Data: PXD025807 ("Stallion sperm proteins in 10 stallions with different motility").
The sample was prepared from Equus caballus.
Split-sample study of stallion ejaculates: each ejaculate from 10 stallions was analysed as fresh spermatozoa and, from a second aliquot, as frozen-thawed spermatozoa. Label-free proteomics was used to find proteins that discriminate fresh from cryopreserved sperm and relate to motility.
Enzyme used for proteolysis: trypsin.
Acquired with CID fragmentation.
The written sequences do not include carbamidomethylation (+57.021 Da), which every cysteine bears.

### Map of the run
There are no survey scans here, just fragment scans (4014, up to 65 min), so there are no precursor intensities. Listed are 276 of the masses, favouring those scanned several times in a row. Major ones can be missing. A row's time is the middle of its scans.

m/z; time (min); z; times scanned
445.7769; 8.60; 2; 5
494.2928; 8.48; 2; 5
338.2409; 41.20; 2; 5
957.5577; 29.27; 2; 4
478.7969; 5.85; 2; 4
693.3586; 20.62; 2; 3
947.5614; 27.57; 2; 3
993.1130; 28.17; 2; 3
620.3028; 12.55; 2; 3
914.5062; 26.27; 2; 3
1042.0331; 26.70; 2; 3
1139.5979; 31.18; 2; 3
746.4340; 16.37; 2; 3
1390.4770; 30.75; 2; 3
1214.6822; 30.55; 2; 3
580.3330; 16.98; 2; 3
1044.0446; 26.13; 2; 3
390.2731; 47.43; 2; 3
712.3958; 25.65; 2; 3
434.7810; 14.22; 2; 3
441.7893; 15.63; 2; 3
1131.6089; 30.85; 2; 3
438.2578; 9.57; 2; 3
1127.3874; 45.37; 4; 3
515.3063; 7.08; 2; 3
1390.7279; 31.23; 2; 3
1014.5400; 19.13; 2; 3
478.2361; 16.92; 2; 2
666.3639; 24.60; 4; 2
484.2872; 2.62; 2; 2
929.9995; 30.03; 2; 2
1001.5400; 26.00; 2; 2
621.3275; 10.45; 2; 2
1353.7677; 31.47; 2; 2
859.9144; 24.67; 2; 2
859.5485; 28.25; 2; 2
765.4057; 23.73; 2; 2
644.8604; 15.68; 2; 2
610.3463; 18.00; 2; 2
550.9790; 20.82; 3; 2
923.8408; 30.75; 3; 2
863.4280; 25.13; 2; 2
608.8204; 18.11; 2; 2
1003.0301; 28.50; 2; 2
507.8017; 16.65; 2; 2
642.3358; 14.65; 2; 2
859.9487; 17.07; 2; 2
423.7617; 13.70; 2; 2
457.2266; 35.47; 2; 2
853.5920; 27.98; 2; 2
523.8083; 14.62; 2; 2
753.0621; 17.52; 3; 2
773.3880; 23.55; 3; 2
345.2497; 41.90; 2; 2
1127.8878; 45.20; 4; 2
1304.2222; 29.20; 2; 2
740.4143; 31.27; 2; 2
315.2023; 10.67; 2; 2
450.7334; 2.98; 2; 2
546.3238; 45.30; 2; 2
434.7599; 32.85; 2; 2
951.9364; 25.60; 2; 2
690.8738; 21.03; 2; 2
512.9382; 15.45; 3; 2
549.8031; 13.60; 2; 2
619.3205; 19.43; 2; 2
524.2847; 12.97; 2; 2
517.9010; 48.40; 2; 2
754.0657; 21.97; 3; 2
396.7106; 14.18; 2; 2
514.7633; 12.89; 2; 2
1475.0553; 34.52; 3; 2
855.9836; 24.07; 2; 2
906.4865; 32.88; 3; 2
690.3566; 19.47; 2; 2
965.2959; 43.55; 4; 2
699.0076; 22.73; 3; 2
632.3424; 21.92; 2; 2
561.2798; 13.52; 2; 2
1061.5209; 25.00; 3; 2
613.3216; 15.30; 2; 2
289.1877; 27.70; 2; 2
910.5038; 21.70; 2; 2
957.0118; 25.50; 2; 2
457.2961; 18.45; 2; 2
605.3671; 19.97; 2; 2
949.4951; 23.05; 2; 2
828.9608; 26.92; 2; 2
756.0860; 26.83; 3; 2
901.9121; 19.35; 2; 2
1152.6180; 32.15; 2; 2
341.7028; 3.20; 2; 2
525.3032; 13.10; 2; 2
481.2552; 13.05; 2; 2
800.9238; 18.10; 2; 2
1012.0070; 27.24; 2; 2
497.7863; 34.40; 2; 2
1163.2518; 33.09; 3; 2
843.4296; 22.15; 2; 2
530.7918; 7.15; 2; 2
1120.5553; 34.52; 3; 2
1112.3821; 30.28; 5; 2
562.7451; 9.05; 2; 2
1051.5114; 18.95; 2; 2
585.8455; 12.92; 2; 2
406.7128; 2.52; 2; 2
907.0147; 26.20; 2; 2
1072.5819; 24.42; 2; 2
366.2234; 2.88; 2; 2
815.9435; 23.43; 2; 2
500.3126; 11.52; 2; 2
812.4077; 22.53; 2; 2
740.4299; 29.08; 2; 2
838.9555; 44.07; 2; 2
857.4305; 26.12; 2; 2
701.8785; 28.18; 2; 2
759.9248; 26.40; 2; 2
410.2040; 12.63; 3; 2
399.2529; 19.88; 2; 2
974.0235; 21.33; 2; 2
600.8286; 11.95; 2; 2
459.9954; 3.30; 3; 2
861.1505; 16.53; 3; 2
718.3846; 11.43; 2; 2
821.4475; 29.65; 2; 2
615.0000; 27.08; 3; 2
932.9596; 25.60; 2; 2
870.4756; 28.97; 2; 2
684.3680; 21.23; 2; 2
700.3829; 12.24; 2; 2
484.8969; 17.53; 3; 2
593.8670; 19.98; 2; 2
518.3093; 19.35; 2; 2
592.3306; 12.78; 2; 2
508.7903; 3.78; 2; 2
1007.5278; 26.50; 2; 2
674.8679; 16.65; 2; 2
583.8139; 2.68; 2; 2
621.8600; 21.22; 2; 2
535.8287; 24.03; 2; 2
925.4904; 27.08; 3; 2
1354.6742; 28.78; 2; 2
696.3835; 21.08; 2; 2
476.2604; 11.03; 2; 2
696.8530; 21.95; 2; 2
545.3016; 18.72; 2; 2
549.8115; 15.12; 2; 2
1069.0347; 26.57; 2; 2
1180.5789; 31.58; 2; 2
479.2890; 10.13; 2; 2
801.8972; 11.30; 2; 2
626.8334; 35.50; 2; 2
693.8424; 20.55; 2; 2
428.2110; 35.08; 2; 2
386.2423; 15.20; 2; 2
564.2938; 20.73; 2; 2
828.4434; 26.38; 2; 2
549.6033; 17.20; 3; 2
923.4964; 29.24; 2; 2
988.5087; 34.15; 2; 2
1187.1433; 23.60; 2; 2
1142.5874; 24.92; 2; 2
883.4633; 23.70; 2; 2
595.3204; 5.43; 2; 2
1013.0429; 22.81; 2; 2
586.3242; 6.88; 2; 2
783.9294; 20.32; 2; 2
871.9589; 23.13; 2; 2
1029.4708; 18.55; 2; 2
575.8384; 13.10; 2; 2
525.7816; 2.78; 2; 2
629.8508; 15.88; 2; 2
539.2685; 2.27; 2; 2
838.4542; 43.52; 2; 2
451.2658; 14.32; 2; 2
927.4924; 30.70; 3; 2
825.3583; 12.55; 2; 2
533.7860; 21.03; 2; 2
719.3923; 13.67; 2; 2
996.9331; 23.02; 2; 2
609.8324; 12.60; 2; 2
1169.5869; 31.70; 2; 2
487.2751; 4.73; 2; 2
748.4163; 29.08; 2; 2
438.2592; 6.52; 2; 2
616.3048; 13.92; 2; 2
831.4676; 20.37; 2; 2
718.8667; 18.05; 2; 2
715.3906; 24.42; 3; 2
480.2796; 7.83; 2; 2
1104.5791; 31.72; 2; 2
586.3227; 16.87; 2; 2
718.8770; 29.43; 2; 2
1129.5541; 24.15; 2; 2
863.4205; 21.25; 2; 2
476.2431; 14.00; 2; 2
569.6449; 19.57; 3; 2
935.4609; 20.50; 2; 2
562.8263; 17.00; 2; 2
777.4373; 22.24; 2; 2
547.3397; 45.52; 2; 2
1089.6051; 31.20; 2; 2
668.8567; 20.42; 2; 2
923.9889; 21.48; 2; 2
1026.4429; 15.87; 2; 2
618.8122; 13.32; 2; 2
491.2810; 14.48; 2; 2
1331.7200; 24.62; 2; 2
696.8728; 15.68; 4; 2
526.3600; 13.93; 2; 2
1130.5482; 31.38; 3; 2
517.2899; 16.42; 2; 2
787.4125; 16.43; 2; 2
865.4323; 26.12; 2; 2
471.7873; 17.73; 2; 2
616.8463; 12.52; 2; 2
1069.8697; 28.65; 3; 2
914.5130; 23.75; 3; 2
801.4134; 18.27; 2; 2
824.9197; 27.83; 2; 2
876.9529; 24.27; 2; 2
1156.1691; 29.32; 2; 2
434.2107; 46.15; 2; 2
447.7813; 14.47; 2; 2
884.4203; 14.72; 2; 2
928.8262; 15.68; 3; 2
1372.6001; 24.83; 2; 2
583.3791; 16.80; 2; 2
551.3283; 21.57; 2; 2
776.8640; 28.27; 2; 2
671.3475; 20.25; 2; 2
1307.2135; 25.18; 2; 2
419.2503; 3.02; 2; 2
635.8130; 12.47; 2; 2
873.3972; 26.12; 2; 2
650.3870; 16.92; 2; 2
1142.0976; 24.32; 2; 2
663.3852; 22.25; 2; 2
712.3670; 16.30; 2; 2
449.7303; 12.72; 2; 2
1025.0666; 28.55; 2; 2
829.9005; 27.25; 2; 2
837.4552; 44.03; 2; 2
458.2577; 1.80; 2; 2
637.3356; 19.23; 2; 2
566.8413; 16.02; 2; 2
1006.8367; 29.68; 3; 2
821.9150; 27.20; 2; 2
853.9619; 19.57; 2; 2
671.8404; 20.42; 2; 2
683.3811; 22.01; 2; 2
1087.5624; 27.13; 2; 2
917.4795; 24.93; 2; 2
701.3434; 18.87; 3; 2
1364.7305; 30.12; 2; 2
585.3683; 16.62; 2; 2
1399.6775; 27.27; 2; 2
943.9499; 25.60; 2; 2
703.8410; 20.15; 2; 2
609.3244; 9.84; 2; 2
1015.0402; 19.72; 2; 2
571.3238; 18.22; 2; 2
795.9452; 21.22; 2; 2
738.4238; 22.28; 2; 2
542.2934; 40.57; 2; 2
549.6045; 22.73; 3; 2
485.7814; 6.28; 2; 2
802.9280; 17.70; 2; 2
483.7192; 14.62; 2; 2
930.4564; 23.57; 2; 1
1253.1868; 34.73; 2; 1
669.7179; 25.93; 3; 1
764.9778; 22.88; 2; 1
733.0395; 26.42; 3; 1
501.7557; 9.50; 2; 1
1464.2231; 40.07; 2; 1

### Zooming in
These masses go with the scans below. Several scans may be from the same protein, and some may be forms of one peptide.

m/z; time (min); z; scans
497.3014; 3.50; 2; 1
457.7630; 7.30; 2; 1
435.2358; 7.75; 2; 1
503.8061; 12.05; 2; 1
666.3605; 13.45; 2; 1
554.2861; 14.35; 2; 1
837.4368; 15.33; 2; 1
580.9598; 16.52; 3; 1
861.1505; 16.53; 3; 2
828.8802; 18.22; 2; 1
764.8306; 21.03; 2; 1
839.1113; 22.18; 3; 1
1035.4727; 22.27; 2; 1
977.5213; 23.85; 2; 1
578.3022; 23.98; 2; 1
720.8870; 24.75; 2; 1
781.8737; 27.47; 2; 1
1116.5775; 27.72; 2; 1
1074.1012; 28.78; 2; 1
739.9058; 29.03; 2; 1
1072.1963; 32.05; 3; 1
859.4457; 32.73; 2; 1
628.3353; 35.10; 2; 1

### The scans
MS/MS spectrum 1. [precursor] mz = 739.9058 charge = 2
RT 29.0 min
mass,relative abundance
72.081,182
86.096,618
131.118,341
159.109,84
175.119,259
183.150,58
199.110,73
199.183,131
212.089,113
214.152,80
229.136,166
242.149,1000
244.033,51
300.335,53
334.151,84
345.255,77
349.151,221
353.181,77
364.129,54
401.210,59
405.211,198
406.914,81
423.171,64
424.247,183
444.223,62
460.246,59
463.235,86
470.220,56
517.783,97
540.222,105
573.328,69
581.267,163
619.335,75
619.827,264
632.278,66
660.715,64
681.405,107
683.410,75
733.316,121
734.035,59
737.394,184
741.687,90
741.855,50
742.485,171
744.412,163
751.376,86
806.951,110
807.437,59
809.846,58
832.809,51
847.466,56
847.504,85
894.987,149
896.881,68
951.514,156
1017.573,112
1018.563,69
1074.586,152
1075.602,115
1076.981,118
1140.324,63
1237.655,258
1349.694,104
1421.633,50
Peptide: LQYGPLAYILGDR
Assignment confidence: almost certain, 99%
Alternatives: nothing close
Source protein: NADH dehydrogenase [ubiquinone] 1 alpha subcomplex subunit 10, mitochondrial (NDUFA10, A0A9L0SF30)
Fragment matches: 86.096 immonium L/I | 175.119 y1 | 214.152 a2 | 242.149 b2 | 349.151 int QYG | 405.211 b3 | 444.223 b4-H2O | 460.246 y4 | 573.328 y5 | 619.335 y11^2 | 807.437 y7 | 1017.573 y9 | 1074.586 y10 | 1237.655 y11

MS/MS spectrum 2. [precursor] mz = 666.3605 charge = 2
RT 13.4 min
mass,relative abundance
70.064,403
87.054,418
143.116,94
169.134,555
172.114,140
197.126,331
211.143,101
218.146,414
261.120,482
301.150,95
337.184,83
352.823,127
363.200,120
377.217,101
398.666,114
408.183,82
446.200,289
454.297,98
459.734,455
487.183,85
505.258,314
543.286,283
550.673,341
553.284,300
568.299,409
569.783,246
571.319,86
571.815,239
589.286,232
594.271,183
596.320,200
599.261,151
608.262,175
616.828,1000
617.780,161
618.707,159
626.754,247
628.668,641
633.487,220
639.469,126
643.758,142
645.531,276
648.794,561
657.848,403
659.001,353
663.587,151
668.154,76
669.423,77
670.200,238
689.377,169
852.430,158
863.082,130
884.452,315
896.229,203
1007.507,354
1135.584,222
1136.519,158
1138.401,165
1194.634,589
Peptide: VPPSVYRPSMAK
Assignment confidence: highly likely, 90%
Alternatives: nothing close
Source protein: IQ domain-containing protein N (A0A9L0S995)
Fragment matches: 70.064 immonium P | 169.134 a2 | 197.126 b2 | 218.146 y2 | 363.200 b4-H2O | 568.299 y10^2 | 616.828 y11^2 | 657.848 precursor-NH3^2 | 689.377 y6 | 852.430 y7 | 1135.584 y10

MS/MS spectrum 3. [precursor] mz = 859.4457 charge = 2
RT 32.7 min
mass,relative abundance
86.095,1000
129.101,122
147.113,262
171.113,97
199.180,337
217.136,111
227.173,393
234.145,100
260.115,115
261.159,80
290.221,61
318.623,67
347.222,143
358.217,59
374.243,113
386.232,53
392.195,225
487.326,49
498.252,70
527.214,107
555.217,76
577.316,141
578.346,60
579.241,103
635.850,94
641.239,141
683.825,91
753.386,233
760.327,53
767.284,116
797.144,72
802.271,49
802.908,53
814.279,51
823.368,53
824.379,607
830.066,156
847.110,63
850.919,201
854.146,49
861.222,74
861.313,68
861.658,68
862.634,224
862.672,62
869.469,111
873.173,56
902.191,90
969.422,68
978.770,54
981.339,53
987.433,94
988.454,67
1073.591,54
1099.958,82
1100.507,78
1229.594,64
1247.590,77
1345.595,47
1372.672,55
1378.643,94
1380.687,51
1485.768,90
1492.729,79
Peptide: ILLMFLDICTELSK, carrying a sodium ion in place of a proton (+21.982 Da) at an undetermined site
Assignment confidence: highly likely, 90%
Alternatives: nothing close
Source protein: Sperm acrosome associated 9 (SPACA9, F6V308)
Fragment matches: 86.095 immonium L/I | 129.101 y1-H2O | 147.113 y1 | 199.180 a2 | 227.173 b2 | 234.145 y2 | 358.217 int LLM | 577.316 y5 | 802.908 y13^2 | 850.919 precursor-NH3^2 | 969.422 y8-H2O | 987.433 y8 | 1100.507 y9 | 1229.594 y10-H2O | 1247.590 y10 | 1378.643 y11

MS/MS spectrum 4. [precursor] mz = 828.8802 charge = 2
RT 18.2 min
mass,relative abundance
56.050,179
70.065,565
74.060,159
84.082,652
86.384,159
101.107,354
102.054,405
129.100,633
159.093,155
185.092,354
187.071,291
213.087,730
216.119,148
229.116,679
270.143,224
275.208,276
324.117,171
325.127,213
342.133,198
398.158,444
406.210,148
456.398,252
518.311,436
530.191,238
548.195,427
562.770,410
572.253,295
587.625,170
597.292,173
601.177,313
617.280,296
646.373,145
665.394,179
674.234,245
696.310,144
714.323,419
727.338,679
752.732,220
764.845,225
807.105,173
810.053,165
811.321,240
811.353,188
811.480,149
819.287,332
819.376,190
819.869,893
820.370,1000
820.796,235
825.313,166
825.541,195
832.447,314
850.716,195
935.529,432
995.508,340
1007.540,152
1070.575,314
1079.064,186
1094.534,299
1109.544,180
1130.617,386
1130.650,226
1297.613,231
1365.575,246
Peptide: ETEGMNYWQGWKK
Assignment confidence: almost certain, 99%
Alternatives: nothing close
Source protein: Lysozyme D1 (LOC100055156, F7DXW1)
Fragment matches: 74.060 immonium T | 84.082 immonium K-NH3 | 101.107 immonium K | 102.054 a1 | 159.093 immonium W | 213.087 b2-H2O | 275.208 y2 | 342.133 b3-H2O | 518.311 y4 | 530.191 b5-H2O | 548.195 b5 | 646.373 y5 | 819.869 precursor-H2O^2 | 820.370 precursor-NH3^2 | 825.313 b7 | 832.447 y6 | 995.508 y7 | 1109.544 y8 | 1297.613 y10

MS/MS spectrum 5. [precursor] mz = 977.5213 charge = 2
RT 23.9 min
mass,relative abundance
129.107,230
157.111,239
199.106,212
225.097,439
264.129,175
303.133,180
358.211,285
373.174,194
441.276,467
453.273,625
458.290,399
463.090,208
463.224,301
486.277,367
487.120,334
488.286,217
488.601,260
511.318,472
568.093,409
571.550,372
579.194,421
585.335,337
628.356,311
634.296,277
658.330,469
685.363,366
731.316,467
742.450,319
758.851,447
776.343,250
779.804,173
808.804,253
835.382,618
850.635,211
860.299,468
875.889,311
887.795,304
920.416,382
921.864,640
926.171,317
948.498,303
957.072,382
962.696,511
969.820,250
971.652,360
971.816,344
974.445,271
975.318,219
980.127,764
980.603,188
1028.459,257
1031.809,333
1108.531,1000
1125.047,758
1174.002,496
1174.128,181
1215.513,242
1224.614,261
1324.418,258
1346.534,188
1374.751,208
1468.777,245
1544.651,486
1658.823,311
Peptide: MVLAAVGVEHSLLVECAR
Assignment confidence: about even, 60%
Alternatives: AGTGRPCLGAQRVAGNRGR (less likely, 15%)
The evidence is split between these peptides.
Source protein: Mitochondrial-processing peptidase subunit alpha (PMPCA, A0A9L0SL90), if the peptide is right
Fragment matches, taking the likeliest candidate: 486.277 b5 | 585.335 b6 | 634.296 y5 | 1468.777 y13

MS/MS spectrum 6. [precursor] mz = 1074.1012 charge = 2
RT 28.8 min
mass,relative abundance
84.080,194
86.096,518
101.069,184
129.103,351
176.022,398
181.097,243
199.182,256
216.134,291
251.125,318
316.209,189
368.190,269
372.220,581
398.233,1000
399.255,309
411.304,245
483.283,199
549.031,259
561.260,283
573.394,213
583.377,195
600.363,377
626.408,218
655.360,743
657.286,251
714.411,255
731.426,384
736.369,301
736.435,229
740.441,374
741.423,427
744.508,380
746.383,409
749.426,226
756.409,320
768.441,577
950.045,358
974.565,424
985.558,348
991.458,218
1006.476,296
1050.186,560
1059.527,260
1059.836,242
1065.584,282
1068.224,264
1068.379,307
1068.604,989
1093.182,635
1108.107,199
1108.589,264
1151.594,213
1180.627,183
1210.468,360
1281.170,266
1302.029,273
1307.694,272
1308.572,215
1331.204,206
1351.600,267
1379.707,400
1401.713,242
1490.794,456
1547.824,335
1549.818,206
Peptide: SKVSVVGTGAVGMACAVSILLK
Assignment confidence: highly likely, 90%
Alternatives: nothing close
Source protein: L-lactate dehydrogenase (LDHAL6B, A0A9L0SXS2)
Fragment matches: 84.080 immonium K-NH3 | 86.096 immonium L/I | 129.103 y1-H2O | 216.134 b2 | 483.283 b5-H2O | 573.394 y5 | 600.363 b6 | 741.423 b8-NH3 | 974.565 y9 | 985.558 b11 | 1065.584 precursor-NH3^2 | 1490.794 y15 | 1547.824 y16

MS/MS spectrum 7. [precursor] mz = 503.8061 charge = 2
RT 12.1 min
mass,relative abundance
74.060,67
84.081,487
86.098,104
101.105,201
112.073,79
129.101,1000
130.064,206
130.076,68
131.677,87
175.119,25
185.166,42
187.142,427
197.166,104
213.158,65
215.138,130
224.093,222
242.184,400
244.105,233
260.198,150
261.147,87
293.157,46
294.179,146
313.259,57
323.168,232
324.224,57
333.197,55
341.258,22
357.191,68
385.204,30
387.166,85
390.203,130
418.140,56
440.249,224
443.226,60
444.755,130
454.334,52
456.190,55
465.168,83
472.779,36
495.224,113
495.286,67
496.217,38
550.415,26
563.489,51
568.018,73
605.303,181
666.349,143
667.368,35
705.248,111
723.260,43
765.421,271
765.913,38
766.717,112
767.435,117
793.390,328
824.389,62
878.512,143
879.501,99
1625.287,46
Peptide: KLVIYTNR
Assignment confidence: almost certain, 99%
Alternatives: nothing close
Source protein: Jacalin-type lectin domain-containing protein (A0A3Q2GSZ5)
Fragment matches: 74.060 immonium T | 84.081 immonium K-NH3 | 86.098 immonium L/I | 101.105 a1 | 175.119 y1 | 242.184 b2 | 313.259 a3 | 324.224 b3-NH3 | 341.258 b3 | 390.203 y3 | 454.334 b4 | 495.286 precursor-NH3^2 | 666.349 y5 | 765.421 y6 | 878.512 y7

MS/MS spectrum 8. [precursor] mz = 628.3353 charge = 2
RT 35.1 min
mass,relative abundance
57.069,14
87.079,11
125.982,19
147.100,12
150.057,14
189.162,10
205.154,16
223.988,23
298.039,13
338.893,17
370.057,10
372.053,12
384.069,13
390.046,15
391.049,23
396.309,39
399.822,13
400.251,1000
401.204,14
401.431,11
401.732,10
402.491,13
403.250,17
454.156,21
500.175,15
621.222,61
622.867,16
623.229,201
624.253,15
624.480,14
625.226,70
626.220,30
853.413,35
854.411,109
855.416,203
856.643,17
Peptide: unknown

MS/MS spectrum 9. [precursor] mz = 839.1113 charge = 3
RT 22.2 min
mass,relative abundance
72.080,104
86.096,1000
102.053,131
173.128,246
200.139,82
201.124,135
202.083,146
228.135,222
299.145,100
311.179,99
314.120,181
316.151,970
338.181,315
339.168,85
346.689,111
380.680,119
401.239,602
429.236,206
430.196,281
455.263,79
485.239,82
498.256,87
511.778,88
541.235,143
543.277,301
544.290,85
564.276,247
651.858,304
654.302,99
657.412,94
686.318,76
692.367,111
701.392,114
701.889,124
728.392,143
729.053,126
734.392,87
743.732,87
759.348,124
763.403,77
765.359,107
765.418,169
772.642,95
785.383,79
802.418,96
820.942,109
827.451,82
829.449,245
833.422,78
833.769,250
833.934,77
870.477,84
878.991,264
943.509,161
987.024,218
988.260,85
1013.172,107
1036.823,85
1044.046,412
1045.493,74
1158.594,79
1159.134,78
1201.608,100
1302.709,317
Peptide: ISDINSEVQQVPLAESLKPEYR
Assignment confidence: almost certain, 99%
Alternatives: nothing close
Source protein: Sperm equatorial segment protein 1 (SPESP1, A0A3Q2HFA8)
Fragment matches: 72.080 immonium V | 86.096 immonium L/I | 173.128 a2 | 200.139 int IN-CO | 201.124 b2 | 202.083 int NS | 228.135 int IN | 316.151 b3 | 338.181 y2 | 346.689 y5^2 | 401.239 a4 | 429.236 b4 | 430.196 int SDIN | 455.263 int VQQV | 485.239 int EVQQ | 498.256 int PLAES | 543.277 b5 | 564.276 y4 | 651.858 y11^2 | 692.367 y5 | 701.392 y12^2 | 701.889 y12^2+i | 759.348 b7 | 765.418 y13^2 | 820.942 y14-NH3^2 | 829.449 y14^2 | 833.422 precursor-NH3^3 | 870.477 y15-NH3^2 | 878.991 y15^2 | 943.509 y16^2 | 987.024 y17^2 | 1044.046 y18^2 | 1201.608 y21^2 | 1302.709 y11

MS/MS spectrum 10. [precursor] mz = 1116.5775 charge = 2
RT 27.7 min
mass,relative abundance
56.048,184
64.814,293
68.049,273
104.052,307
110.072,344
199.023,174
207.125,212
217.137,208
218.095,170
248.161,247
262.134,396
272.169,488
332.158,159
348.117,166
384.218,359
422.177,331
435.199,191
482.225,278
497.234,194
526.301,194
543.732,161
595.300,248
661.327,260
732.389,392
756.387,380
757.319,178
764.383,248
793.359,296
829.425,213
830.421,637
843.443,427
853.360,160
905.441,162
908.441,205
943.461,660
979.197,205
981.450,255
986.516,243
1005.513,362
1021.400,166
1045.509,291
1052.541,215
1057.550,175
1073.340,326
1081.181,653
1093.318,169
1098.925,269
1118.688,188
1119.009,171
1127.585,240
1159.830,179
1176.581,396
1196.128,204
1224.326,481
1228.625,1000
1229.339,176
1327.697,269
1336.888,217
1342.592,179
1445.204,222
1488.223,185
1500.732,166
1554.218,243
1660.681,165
Peptide: LMSESLMLVTALNPHIGYDK
Assignment confidence: almost certain, 99%
Alternatives: nothing close
Source protein: Fumarate hydratase, mitochondrial (FH, A0A9L0TAV2)
Fragment matches: 104.052 immonium M | 110.072 immonium H | 217.137 a2 | 332.158 b3 | 482.225 y4 | 595.300 y5 | 661.327 b6 | 829.425 y7 | 905.441 b8 | 943.461 y8 | 986.516 b9-H2O | 1127.585 y10 | 1176.581 b11 | 1228.625 y11 | 1327.697 y12

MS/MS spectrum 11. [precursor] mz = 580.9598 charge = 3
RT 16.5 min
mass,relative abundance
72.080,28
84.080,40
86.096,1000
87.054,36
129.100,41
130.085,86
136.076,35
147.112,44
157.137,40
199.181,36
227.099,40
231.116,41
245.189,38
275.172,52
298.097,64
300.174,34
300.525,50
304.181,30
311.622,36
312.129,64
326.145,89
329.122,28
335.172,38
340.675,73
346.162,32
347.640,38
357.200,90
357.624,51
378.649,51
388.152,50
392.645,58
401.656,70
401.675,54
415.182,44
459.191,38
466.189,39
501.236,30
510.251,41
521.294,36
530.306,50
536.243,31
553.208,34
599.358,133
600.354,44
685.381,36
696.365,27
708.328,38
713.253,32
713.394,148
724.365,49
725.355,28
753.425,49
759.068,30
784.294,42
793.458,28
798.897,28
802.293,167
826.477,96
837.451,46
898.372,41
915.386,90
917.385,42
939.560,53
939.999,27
Peptide: CHVSCSALLNPNLQK
Assignment confidence: almost certain, 99%
Alternatives: nothing close
Source protein: Lysozyme A (LYZL4, F6ZMI7)
Fragment matches: 72.080 immonium V | 84.080 immonium K-NH3 | 86.096 immonium L/I | 130.085 y1-NH3 | 147.112 y1 | 275.172 y2 | 298.097 b2 | 300.174 y5^2 | 326.145 int NPN | 357.200 y6^2 | 392.645 b7-H2O^2 | 401.656 b7^2 | 466.189 b4-H2O | 599.358 y5 | 696.365 y6-NH3 | 713.253 b6-H2O | 713.394 y6 | 784.294 b7-H2O | 802.293 b7 | 826.477 y7 | 915.386 b8 | 939.560 y8

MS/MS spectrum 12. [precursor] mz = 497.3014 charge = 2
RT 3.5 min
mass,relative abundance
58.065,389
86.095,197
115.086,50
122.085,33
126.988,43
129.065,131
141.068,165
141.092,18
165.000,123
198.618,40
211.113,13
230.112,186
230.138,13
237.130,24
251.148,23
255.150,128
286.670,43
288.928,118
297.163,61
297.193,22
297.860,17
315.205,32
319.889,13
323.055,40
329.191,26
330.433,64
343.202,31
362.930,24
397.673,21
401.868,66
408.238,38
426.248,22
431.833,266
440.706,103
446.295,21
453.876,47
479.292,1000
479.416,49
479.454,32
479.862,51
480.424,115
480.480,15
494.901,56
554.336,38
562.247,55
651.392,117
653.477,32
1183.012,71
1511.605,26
Peptide: AGTIPKPGPR
Assignment confidence: highly likely, 90%
Alternatives: nothing close
Source protein: NADH dehydrogenase [ubiquinone] flavoprotein 2, mitochondrial (NDUFV2, A0A9L0RXB1)
Fragment matches: 86.095 immonium L/I | 129.065 b2 | 230.112 b3 | 329.191 y3 | 426.248 y4 | 554.336 y5 | 651.392 y6

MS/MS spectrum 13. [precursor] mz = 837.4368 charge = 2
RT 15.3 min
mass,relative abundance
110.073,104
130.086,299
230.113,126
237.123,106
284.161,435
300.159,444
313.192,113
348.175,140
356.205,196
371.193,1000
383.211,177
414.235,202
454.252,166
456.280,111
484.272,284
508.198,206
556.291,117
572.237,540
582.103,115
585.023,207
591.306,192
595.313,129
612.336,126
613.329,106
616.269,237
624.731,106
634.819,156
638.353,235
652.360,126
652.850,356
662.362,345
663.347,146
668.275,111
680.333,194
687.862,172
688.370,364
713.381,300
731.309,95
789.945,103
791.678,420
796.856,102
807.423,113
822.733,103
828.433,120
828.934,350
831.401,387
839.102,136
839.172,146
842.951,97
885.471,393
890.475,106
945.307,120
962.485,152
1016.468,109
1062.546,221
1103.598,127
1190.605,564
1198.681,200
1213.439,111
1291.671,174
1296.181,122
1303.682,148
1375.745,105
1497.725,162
Peptide: DALALQTAEVAHAHAR
Assignment confidence: almost certain, 99%
Alternatives: nothing close
Source protein: Coiled-coil domain containing 105 (CCDC105, A0A3Q2HKU9)
Fragment matches: 110.073 immonium H | 300.159 b3 | 371.193 b4 | 383.211 y3 | 414.235 int ALQT | 454.252 y4 | 456.280 a5 | 484.272 b5 | 591.306 y5 | 595.313 b6-NH3 | 612.336 b6 | 687.862 y13^2 | 713.381 b7 | 828.433 precursor-H2O^2 | 828.934 precursor-NH3^2 | 890.475 y8 | 1062.546 y10 | 1190.605 y11 | 1291.671 b13 | 1303.682 y12

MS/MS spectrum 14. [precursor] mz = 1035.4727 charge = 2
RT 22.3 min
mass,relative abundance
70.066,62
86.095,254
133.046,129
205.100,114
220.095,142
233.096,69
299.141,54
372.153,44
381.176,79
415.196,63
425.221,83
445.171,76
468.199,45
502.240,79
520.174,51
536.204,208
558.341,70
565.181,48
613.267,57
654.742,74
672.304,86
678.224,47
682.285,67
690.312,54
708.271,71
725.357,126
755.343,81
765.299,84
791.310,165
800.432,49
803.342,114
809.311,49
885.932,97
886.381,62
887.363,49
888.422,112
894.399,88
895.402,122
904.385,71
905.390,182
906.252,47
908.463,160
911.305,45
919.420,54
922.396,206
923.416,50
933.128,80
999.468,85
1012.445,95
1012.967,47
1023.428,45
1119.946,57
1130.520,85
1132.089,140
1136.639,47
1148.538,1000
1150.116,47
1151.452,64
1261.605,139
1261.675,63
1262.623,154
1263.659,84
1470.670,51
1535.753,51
Peptide: TMSSECLLPYYTAQSYR
Assignment confidence: highly likely, 90%
Alternatives: nothing close
Source protein: Golgi associated RAB2B interactor family member 3 (GARIN3, A0A9L0SY79)
Fragment matches: 70.066 immonium P | 86.095 immonium L/I | 205.100 a2 | 233.096 b2 | 425.221 y3 | 536.204 b5 | 678.224 b6-H2O | 725.357 y6 | 791.310 b7-H2O | 809.311 b7 | 888.422 y7 | 904.385 b8-H2O | 919.420 y15^2 | 922.396 b8 | 1130.520 y9-H2O | 1148.538 y9 | 1261.605 y10

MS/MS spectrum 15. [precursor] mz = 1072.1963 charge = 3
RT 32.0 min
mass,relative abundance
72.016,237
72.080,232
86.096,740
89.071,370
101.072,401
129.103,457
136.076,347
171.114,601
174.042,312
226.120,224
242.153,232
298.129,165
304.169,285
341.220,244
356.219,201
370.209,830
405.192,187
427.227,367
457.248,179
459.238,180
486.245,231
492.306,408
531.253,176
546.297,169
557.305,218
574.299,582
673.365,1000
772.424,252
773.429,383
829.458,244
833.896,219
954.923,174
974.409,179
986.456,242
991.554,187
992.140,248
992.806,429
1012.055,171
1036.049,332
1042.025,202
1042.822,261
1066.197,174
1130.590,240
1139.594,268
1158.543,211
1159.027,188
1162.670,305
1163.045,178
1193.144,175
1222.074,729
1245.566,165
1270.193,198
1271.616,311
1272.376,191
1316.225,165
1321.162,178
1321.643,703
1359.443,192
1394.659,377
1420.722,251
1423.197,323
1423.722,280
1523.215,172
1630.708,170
Peptide: VAAQGFVVGAMTLGMGYHMYQEFWAKPKP
Assignment confidence: highly likely, 90%
Alternatives: nothing close
Source protein: HIG1 domain-containing protein (HIGD1A, A0A9L0S9D5)
Fragment matches: 72.080 immonium V | 86.096 immonium L/I | 101.072 immonium Q | 136.076 immonium Y | 171.114 b2 | 242.153 b3 | 304.169 int GFV | 341.220 y3 | 370.209 b4 | 405.192 int FWA | 427.227 b5 | 574.299 b6 | 673.365 b7 | 772.424 b8 | 829.458 b9 | 1066.197 precursor-H2O^3 | 1130.590 y9 | 1163.045 b22-NH3^2 | 1222.074 y21^2 | 1271.616 y22^2 | 1321.162 y23^2 | 1394.659 y24^2 | 1423.197 y25^2

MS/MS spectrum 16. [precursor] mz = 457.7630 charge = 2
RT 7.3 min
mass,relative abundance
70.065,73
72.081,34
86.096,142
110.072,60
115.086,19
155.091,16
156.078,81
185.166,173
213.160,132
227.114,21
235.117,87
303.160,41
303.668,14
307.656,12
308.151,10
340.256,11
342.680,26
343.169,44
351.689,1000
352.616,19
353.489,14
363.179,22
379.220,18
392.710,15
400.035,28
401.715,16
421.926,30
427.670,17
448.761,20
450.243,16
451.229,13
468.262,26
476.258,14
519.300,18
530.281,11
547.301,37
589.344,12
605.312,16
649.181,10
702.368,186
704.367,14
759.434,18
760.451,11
Peptide: LVPHQLAH
Assignment confidence: almost certain, 98%
Alternatives: nothing close
Source protein: Cytochrome c oxidase subunit 5B, mitochondrial (ANKRD23, A0A3Q2HIK9)
Fragment matches: 70.065 immonium P | 72.081 immonium V | 86.096 immonium L/I | 110.072 immonium H | 156.078 y1 | 185.166 a2 | 213.160 b2 | 227.114 y2 | 235.117 int PH | 303.160 y5^2 | 343.169 y6-NH3^2 | 351.689 y6^2 | 363.179 int PHQ | 392.710 y7-NH3^2 | 448.761 precursor-H2O^2 | 450.243 y4-H2O | 451.229 y4-NH3 | 468.262 y4 | 547.301 int PHQLA | 605.312 y5 | 702.368 y6

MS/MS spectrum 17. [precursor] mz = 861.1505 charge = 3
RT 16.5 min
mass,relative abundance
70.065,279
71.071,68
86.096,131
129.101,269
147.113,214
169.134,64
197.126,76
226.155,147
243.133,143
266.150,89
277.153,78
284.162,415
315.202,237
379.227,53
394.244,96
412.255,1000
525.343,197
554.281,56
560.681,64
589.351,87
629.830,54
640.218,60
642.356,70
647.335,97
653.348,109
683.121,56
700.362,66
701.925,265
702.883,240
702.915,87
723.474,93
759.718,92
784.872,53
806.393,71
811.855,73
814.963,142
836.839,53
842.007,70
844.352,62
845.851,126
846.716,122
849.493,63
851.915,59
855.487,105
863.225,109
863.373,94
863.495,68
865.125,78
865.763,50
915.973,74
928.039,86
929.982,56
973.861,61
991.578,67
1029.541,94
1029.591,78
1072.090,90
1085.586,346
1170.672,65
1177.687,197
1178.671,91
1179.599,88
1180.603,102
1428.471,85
Peptide: IEAEREPKPEPKPVEEVVLPPAK
Assignment confidence: highly likely, 90%
Alternatives: nothing close
Source protein: Glyceraldehyde-3-phosphate dehydrogenase (GAPDHS, A0A3Q2LU41)
Fragment matches: 70.065 immonium P | 86.096 immonium L/I | 129.101 y1-H2O | 147.113 y1 | 226.155 int PK | 243.133 b2 | 266.150 int PPA | 315.202 y3 | 394.244 y4-H2O | 412.255 y4 | 525.343 y5 | 554.281 int PVEEV | 589.351 y11^2 | 629.830 b11-H2O^2 | 653.348 int PVEEVV | 701.925 y13^2 | 702.883 b12^2 | 723.474 y7 | 814.963 y15^2 | 855.487 precursor-NH3^3 | 929.982 b16^2 | 1085.586 b19^2 | 1177.687 y11 | 1179.599 b10 | 1180.603 b10+i

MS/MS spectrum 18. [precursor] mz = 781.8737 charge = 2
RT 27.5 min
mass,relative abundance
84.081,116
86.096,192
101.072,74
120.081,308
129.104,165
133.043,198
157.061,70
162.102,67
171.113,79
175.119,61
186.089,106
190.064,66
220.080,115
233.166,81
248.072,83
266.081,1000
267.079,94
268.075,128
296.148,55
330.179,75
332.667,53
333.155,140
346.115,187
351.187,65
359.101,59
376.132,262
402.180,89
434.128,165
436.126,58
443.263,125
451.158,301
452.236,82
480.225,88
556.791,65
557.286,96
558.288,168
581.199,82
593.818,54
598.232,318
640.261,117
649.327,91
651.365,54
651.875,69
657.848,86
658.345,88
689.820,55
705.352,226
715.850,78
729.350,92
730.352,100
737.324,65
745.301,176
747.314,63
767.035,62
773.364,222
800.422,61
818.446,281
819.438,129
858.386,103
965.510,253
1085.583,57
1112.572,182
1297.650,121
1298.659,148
Peptide: SGGKLDFLFFGQCS
Assignment confidence: almost certain, 99%
Alternatives: nothing close
Source protein: Kazal-like domain-containing protein (LOC106781590, A0A3Q2I1A3)
Fragment matches: 84.081 immonium K-NH3 | 86.096 immonium L/I | 101.072 immonium Q | 120.081 immonium F | 133.043 immonium C(cam) | 186.089 int GQ | 248.072 y2-H2O | 266.081 y2 | 330.179 b4 | 333.155 int FGQ | 346.115 int GQC | 376.132 y3-H2O | 434.128 y4-NH3 | 443.263 b5 | 451.158 y4 | 480.225 int FFGQ | 556.791 b10^2 | 558.288 b6 | 581.199 y5-NH3 | 598.232 y5 | 649.327 b12^2 | 705.352 b7 | 729.350 b13^2 | 745.301 y6 | 773.364 precursor-NH3^2 | 800.422 b8-H2O | 818.446 b8 | 858.386 y7 | 965.510 b9 | 1112.572 b10 | 1297.650 b12 | 1298.659 b12+i

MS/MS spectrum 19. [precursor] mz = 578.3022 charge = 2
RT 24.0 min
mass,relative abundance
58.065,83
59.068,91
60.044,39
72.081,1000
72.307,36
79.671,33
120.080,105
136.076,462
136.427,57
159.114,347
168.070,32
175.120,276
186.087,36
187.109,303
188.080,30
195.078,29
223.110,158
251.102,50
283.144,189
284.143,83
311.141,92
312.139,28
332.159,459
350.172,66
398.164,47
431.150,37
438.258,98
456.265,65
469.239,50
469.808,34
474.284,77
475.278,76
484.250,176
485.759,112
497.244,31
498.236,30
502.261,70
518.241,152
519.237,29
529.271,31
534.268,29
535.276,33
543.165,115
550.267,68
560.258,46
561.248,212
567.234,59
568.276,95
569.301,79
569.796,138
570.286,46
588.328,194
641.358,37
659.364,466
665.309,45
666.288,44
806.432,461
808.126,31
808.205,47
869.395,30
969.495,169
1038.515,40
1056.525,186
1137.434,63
Peptide: VSYFANWIR
Assignment confidence: almost certain, 99%
Alternatives: nothing close
Source protein: tryptase (LOC100067932, F6UD89)
Fragment matches: 60.044 immonium S | 72.081 immonium V | 120.080 immonium F | 136.076 immonium Y | 159.114 a2 | 175.120 y1 | 186.087 int AN | 187.109 b2 | 223.110 int SY-CO | 251.102 int SY | 283.144 int YF-CO | 311.141 int YF | 332.159 b3-H2O | 350.172 b3 | 474.284 y3 | 497.244 b4 | 519.237 int FANW | 550.267 b5-H2O | 568.276 b5 | 569.301 precursor-H2O^2 | 569.796 precursor-NH3^2 | 588.328 y4 | 659.364 y5 | 806.432 y6 | 969.495 y7 | 1038.515 y8-H2O | 1056.525 y8

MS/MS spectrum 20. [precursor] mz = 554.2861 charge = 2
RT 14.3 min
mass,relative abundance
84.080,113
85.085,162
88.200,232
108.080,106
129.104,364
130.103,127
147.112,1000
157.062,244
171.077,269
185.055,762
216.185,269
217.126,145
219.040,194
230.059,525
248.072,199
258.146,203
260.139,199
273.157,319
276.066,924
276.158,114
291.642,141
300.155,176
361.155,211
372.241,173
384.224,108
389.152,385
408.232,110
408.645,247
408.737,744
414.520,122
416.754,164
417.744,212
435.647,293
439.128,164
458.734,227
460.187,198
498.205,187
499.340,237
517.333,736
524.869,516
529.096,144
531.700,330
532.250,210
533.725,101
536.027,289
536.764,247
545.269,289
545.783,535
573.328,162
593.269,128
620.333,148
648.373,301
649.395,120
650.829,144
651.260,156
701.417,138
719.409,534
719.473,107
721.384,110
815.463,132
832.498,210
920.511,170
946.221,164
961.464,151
Peptide: CDLAMKLEK
Assignment confidence: almost certain, 99%
Alternatives: nothing close
Source protein: Sperm acrosome associated 5 (LOC100061578, F6YP75)
Fragment matches: 84.080 immonium K-NH3 | 129.104 y1-H2O | 147.112 y1 | 248.072 a2 | 258.146 y2-H2O | 276.066 b2 | 276.158 y2 | 300.155 int DLA | 361.155 a3 | 389.152 b3 | 408.232 y7-NH3^2 | 416.754 y7^2 | 460.187 b4 | 517.333 y4 | 545.269 precursor-H2O^2 | 648.373 y5 | 719.409 y6 | 815.463 y7-NH3 | 832.498 y7 | 961.464 b8

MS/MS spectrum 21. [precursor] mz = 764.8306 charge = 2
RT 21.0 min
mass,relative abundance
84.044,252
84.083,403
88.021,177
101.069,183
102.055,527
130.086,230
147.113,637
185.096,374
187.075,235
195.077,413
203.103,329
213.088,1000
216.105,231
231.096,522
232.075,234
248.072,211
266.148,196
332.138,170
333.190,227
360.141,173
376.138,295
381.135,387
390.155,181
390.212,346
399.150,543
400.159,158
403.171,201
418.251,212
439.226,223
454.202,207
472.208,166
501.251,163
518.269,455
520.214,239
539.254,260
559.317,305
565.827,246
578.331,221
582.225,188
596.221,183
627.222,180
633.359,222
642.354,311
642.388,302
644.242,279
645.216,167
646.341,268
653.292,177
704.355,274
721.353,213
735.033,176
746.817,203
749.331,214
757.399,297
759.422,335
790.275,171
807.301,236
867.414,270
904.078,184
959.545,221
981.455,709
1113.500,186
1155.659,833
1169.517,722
Against scan 4, the neutral mass is about 128.10 Da lighter. Moved by the same mass: that scan's y2 to 147.113 (y1 here), y4 to 390.212 (y3 here), y5 to 518.269 (y4 here), y6 to 704.355 (y5 here), y7 to 867.414 (y6 here).
Peptide: ETEGMNYWQGWK
Assignment confidence: almost certain, 99%
Alternatives: nothing close
Source protein: Lysozyme D1 (LOC100055156, F7DXW1)
Fragment matches: 84.044 immonium E-H2O | 102.055 a1 | 130.086 y1-NH3 | 147.113 y1 | 203.103 a2 | 213.088 b2-H2O | 231.096 b2 | 333.190 y2 | 360.141 b3 | 390.212 y3 | 399.150 b4-H2O | 501.251 y4-NH3 | 518.269 y4 | 644.242 b6-H2O | 645.216 b6-NH3 | 704.355 y5 | 807.301 b7-H2O | 867.414 y6 | 981.455 y7 | 1169.517 y9

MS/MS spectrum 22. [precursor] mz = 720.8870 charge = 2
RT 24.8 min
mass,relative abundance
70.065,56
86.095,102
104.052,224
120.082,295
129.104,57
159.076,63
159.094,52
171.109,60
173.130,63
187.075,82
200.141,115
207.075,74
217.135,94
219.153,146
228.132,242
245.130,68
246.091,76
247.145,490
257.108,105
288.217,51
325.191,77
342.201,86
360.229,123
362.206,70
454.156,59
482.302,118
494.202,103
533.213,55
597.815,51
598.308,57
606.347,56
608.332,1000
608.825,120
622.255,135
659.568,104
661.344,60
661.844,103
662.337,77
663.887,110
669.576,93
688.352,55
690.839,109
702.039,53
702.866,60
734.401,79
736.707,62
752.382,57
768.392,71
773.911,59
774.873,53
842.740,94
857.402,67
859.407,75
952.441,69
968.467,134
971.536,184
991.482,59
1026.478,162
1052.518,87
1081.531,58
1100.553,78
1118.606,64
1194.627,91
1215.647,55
Peptide: FVILDTDDYVLK
Assignment confidence: highly likely, 90%
Alternatives: nothing close
Source protein: EF-hand domain-containing protein 1 (EFHC1, A0A9L0R456)
Fragment matches: 86.095 immonium L/I | 120.082 immonium F | 129.104 y1-H2O | 219.153 a2 | 247.145 b2 | 342.201 int ILD | 360.229 b3 | 597.815 y10^2 | 752.382 y6 | 968.467 y8 | 1081.531 y9 | 1194.627 y10

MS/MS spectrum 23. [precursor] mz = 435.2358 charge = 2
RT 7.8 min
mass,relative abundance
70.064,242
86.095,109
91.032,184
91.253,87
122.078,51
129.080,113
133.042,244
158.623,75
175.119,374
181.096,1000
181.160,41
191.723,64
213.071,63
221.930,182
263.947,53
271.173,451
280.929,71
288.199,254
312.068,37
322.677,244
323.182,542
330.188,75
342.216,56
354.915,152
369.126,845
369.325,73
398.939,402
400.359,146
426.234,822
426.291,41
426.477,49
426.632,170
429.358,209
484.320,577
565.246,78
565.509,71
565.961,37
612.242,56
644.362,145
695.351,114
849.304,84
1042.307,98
Peptide: QPCPVIR
Assignment confidence: highly likely, 85%
Alternatives: nothing close
Source protein: Glyceraldehyde-3-phosphate dehydrogenase (GAPDHS, A0A3Q2LU41)
Fragment matches: 70.064 immonium P | 86.095 immonium L/I | 133.042 immonium C(cam) | 175.119 y1 | 271.173 y2-NH3 | 288.199 y2 | 322.677 y5^2 | 369.126 b3-NH3 | 426.234 precursor-H2O^2 | 484.320 y4 | 565.246 b5-NH3 | 644.362 y5 | 695.351 b6

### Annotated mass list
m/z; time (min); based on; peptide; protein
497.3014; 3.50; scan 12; AGTIPKPGPR; NDUFV2
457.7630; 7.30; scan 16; LVPHQLAH; ANKRD23
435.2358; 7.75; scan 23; QPCPVIR; GAPDHS
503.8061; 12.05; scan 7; KLVIYTNR; Jacalin-type lectin domain-containing protein (A0A3Q2GSZ5)
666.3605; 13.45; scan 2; VPPSVYRPSMAK; IQ domain-containing protein N (A0A9L0S995)
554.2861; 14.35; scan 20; CDLAMKLEK; Sperm acrosome associated 5 (F6YP75)
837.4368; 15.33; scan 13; DALALQTAEVAHAHAR; CCDC105
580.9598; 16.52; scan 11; CHVSCSALLNPNLQK; LYZL4
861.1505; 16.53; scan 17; IEAEREPKPEPKPVEEVVLPPAK; GAPDHS
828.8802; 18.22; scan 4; ETEGMNYWQGWKK; Lysozyme D1 (F7DXW1)
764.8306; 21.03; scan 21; ETEGMNYWQGWK; Lysozyme D1 (F7DXW1)
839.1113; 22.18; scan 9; ISDINSEVQQVPLAESLKPEYR; SPESP1
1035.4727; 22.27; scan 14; TMSSECLLPYYTAQSYR; GARIN3
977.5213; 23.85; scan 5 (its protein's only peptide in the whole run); MVLAAVGVEHSLLVECAR (uncertain); PMPCA, if the peptide is right (rests on one peptide)
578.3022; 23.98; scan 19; VSYFANWIR; tryptase (F6UD89)
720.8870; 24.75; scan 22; FVILDTDDYVLK; EFHC1
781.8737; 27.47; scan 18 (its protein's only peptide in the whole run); SGGKLDFLFFGQCS; Kazal-like domain-containing protein (A0A3Q2I1A3) (rests on one peptide)
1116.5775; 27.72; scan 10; LMSESLMLVTALNPHIGYDK; Fumarate hydratase, mitochondrial (A0A9L0TAV2)
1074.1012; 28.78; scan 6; SKVSVVGTGAVGMACAVSILLK; LDHAL6B
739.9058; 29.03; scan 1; LQYGPLAYILGDR; NDUFA10
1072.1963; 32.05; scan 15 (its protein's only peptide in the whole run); VAAQGFVVGAMTLGMGYHMYQEFWAKPKP; HIGD1A (rests on one peptide)
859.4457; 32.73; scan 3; ILLMFLDICTELSK plus a sodium ion in place of a proton (+21.982 Da), site not determined; SPACA9
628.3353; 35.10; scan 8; unlabelled; -

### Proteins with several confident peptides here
- Scans 4 and 21: 2 peptides of Lysozyme D1 (LOC100055156, F7DXW1). These scans cover residues 123-135 of its 152 residues.
- Scans 17 and 23: 2 peptides of Glyceraldehyde-3-phosphate dehydrogenase (GAPDHS, A0A3Q2LU41). These scans cover residues 19-25 and 34-56 of its 396 residues.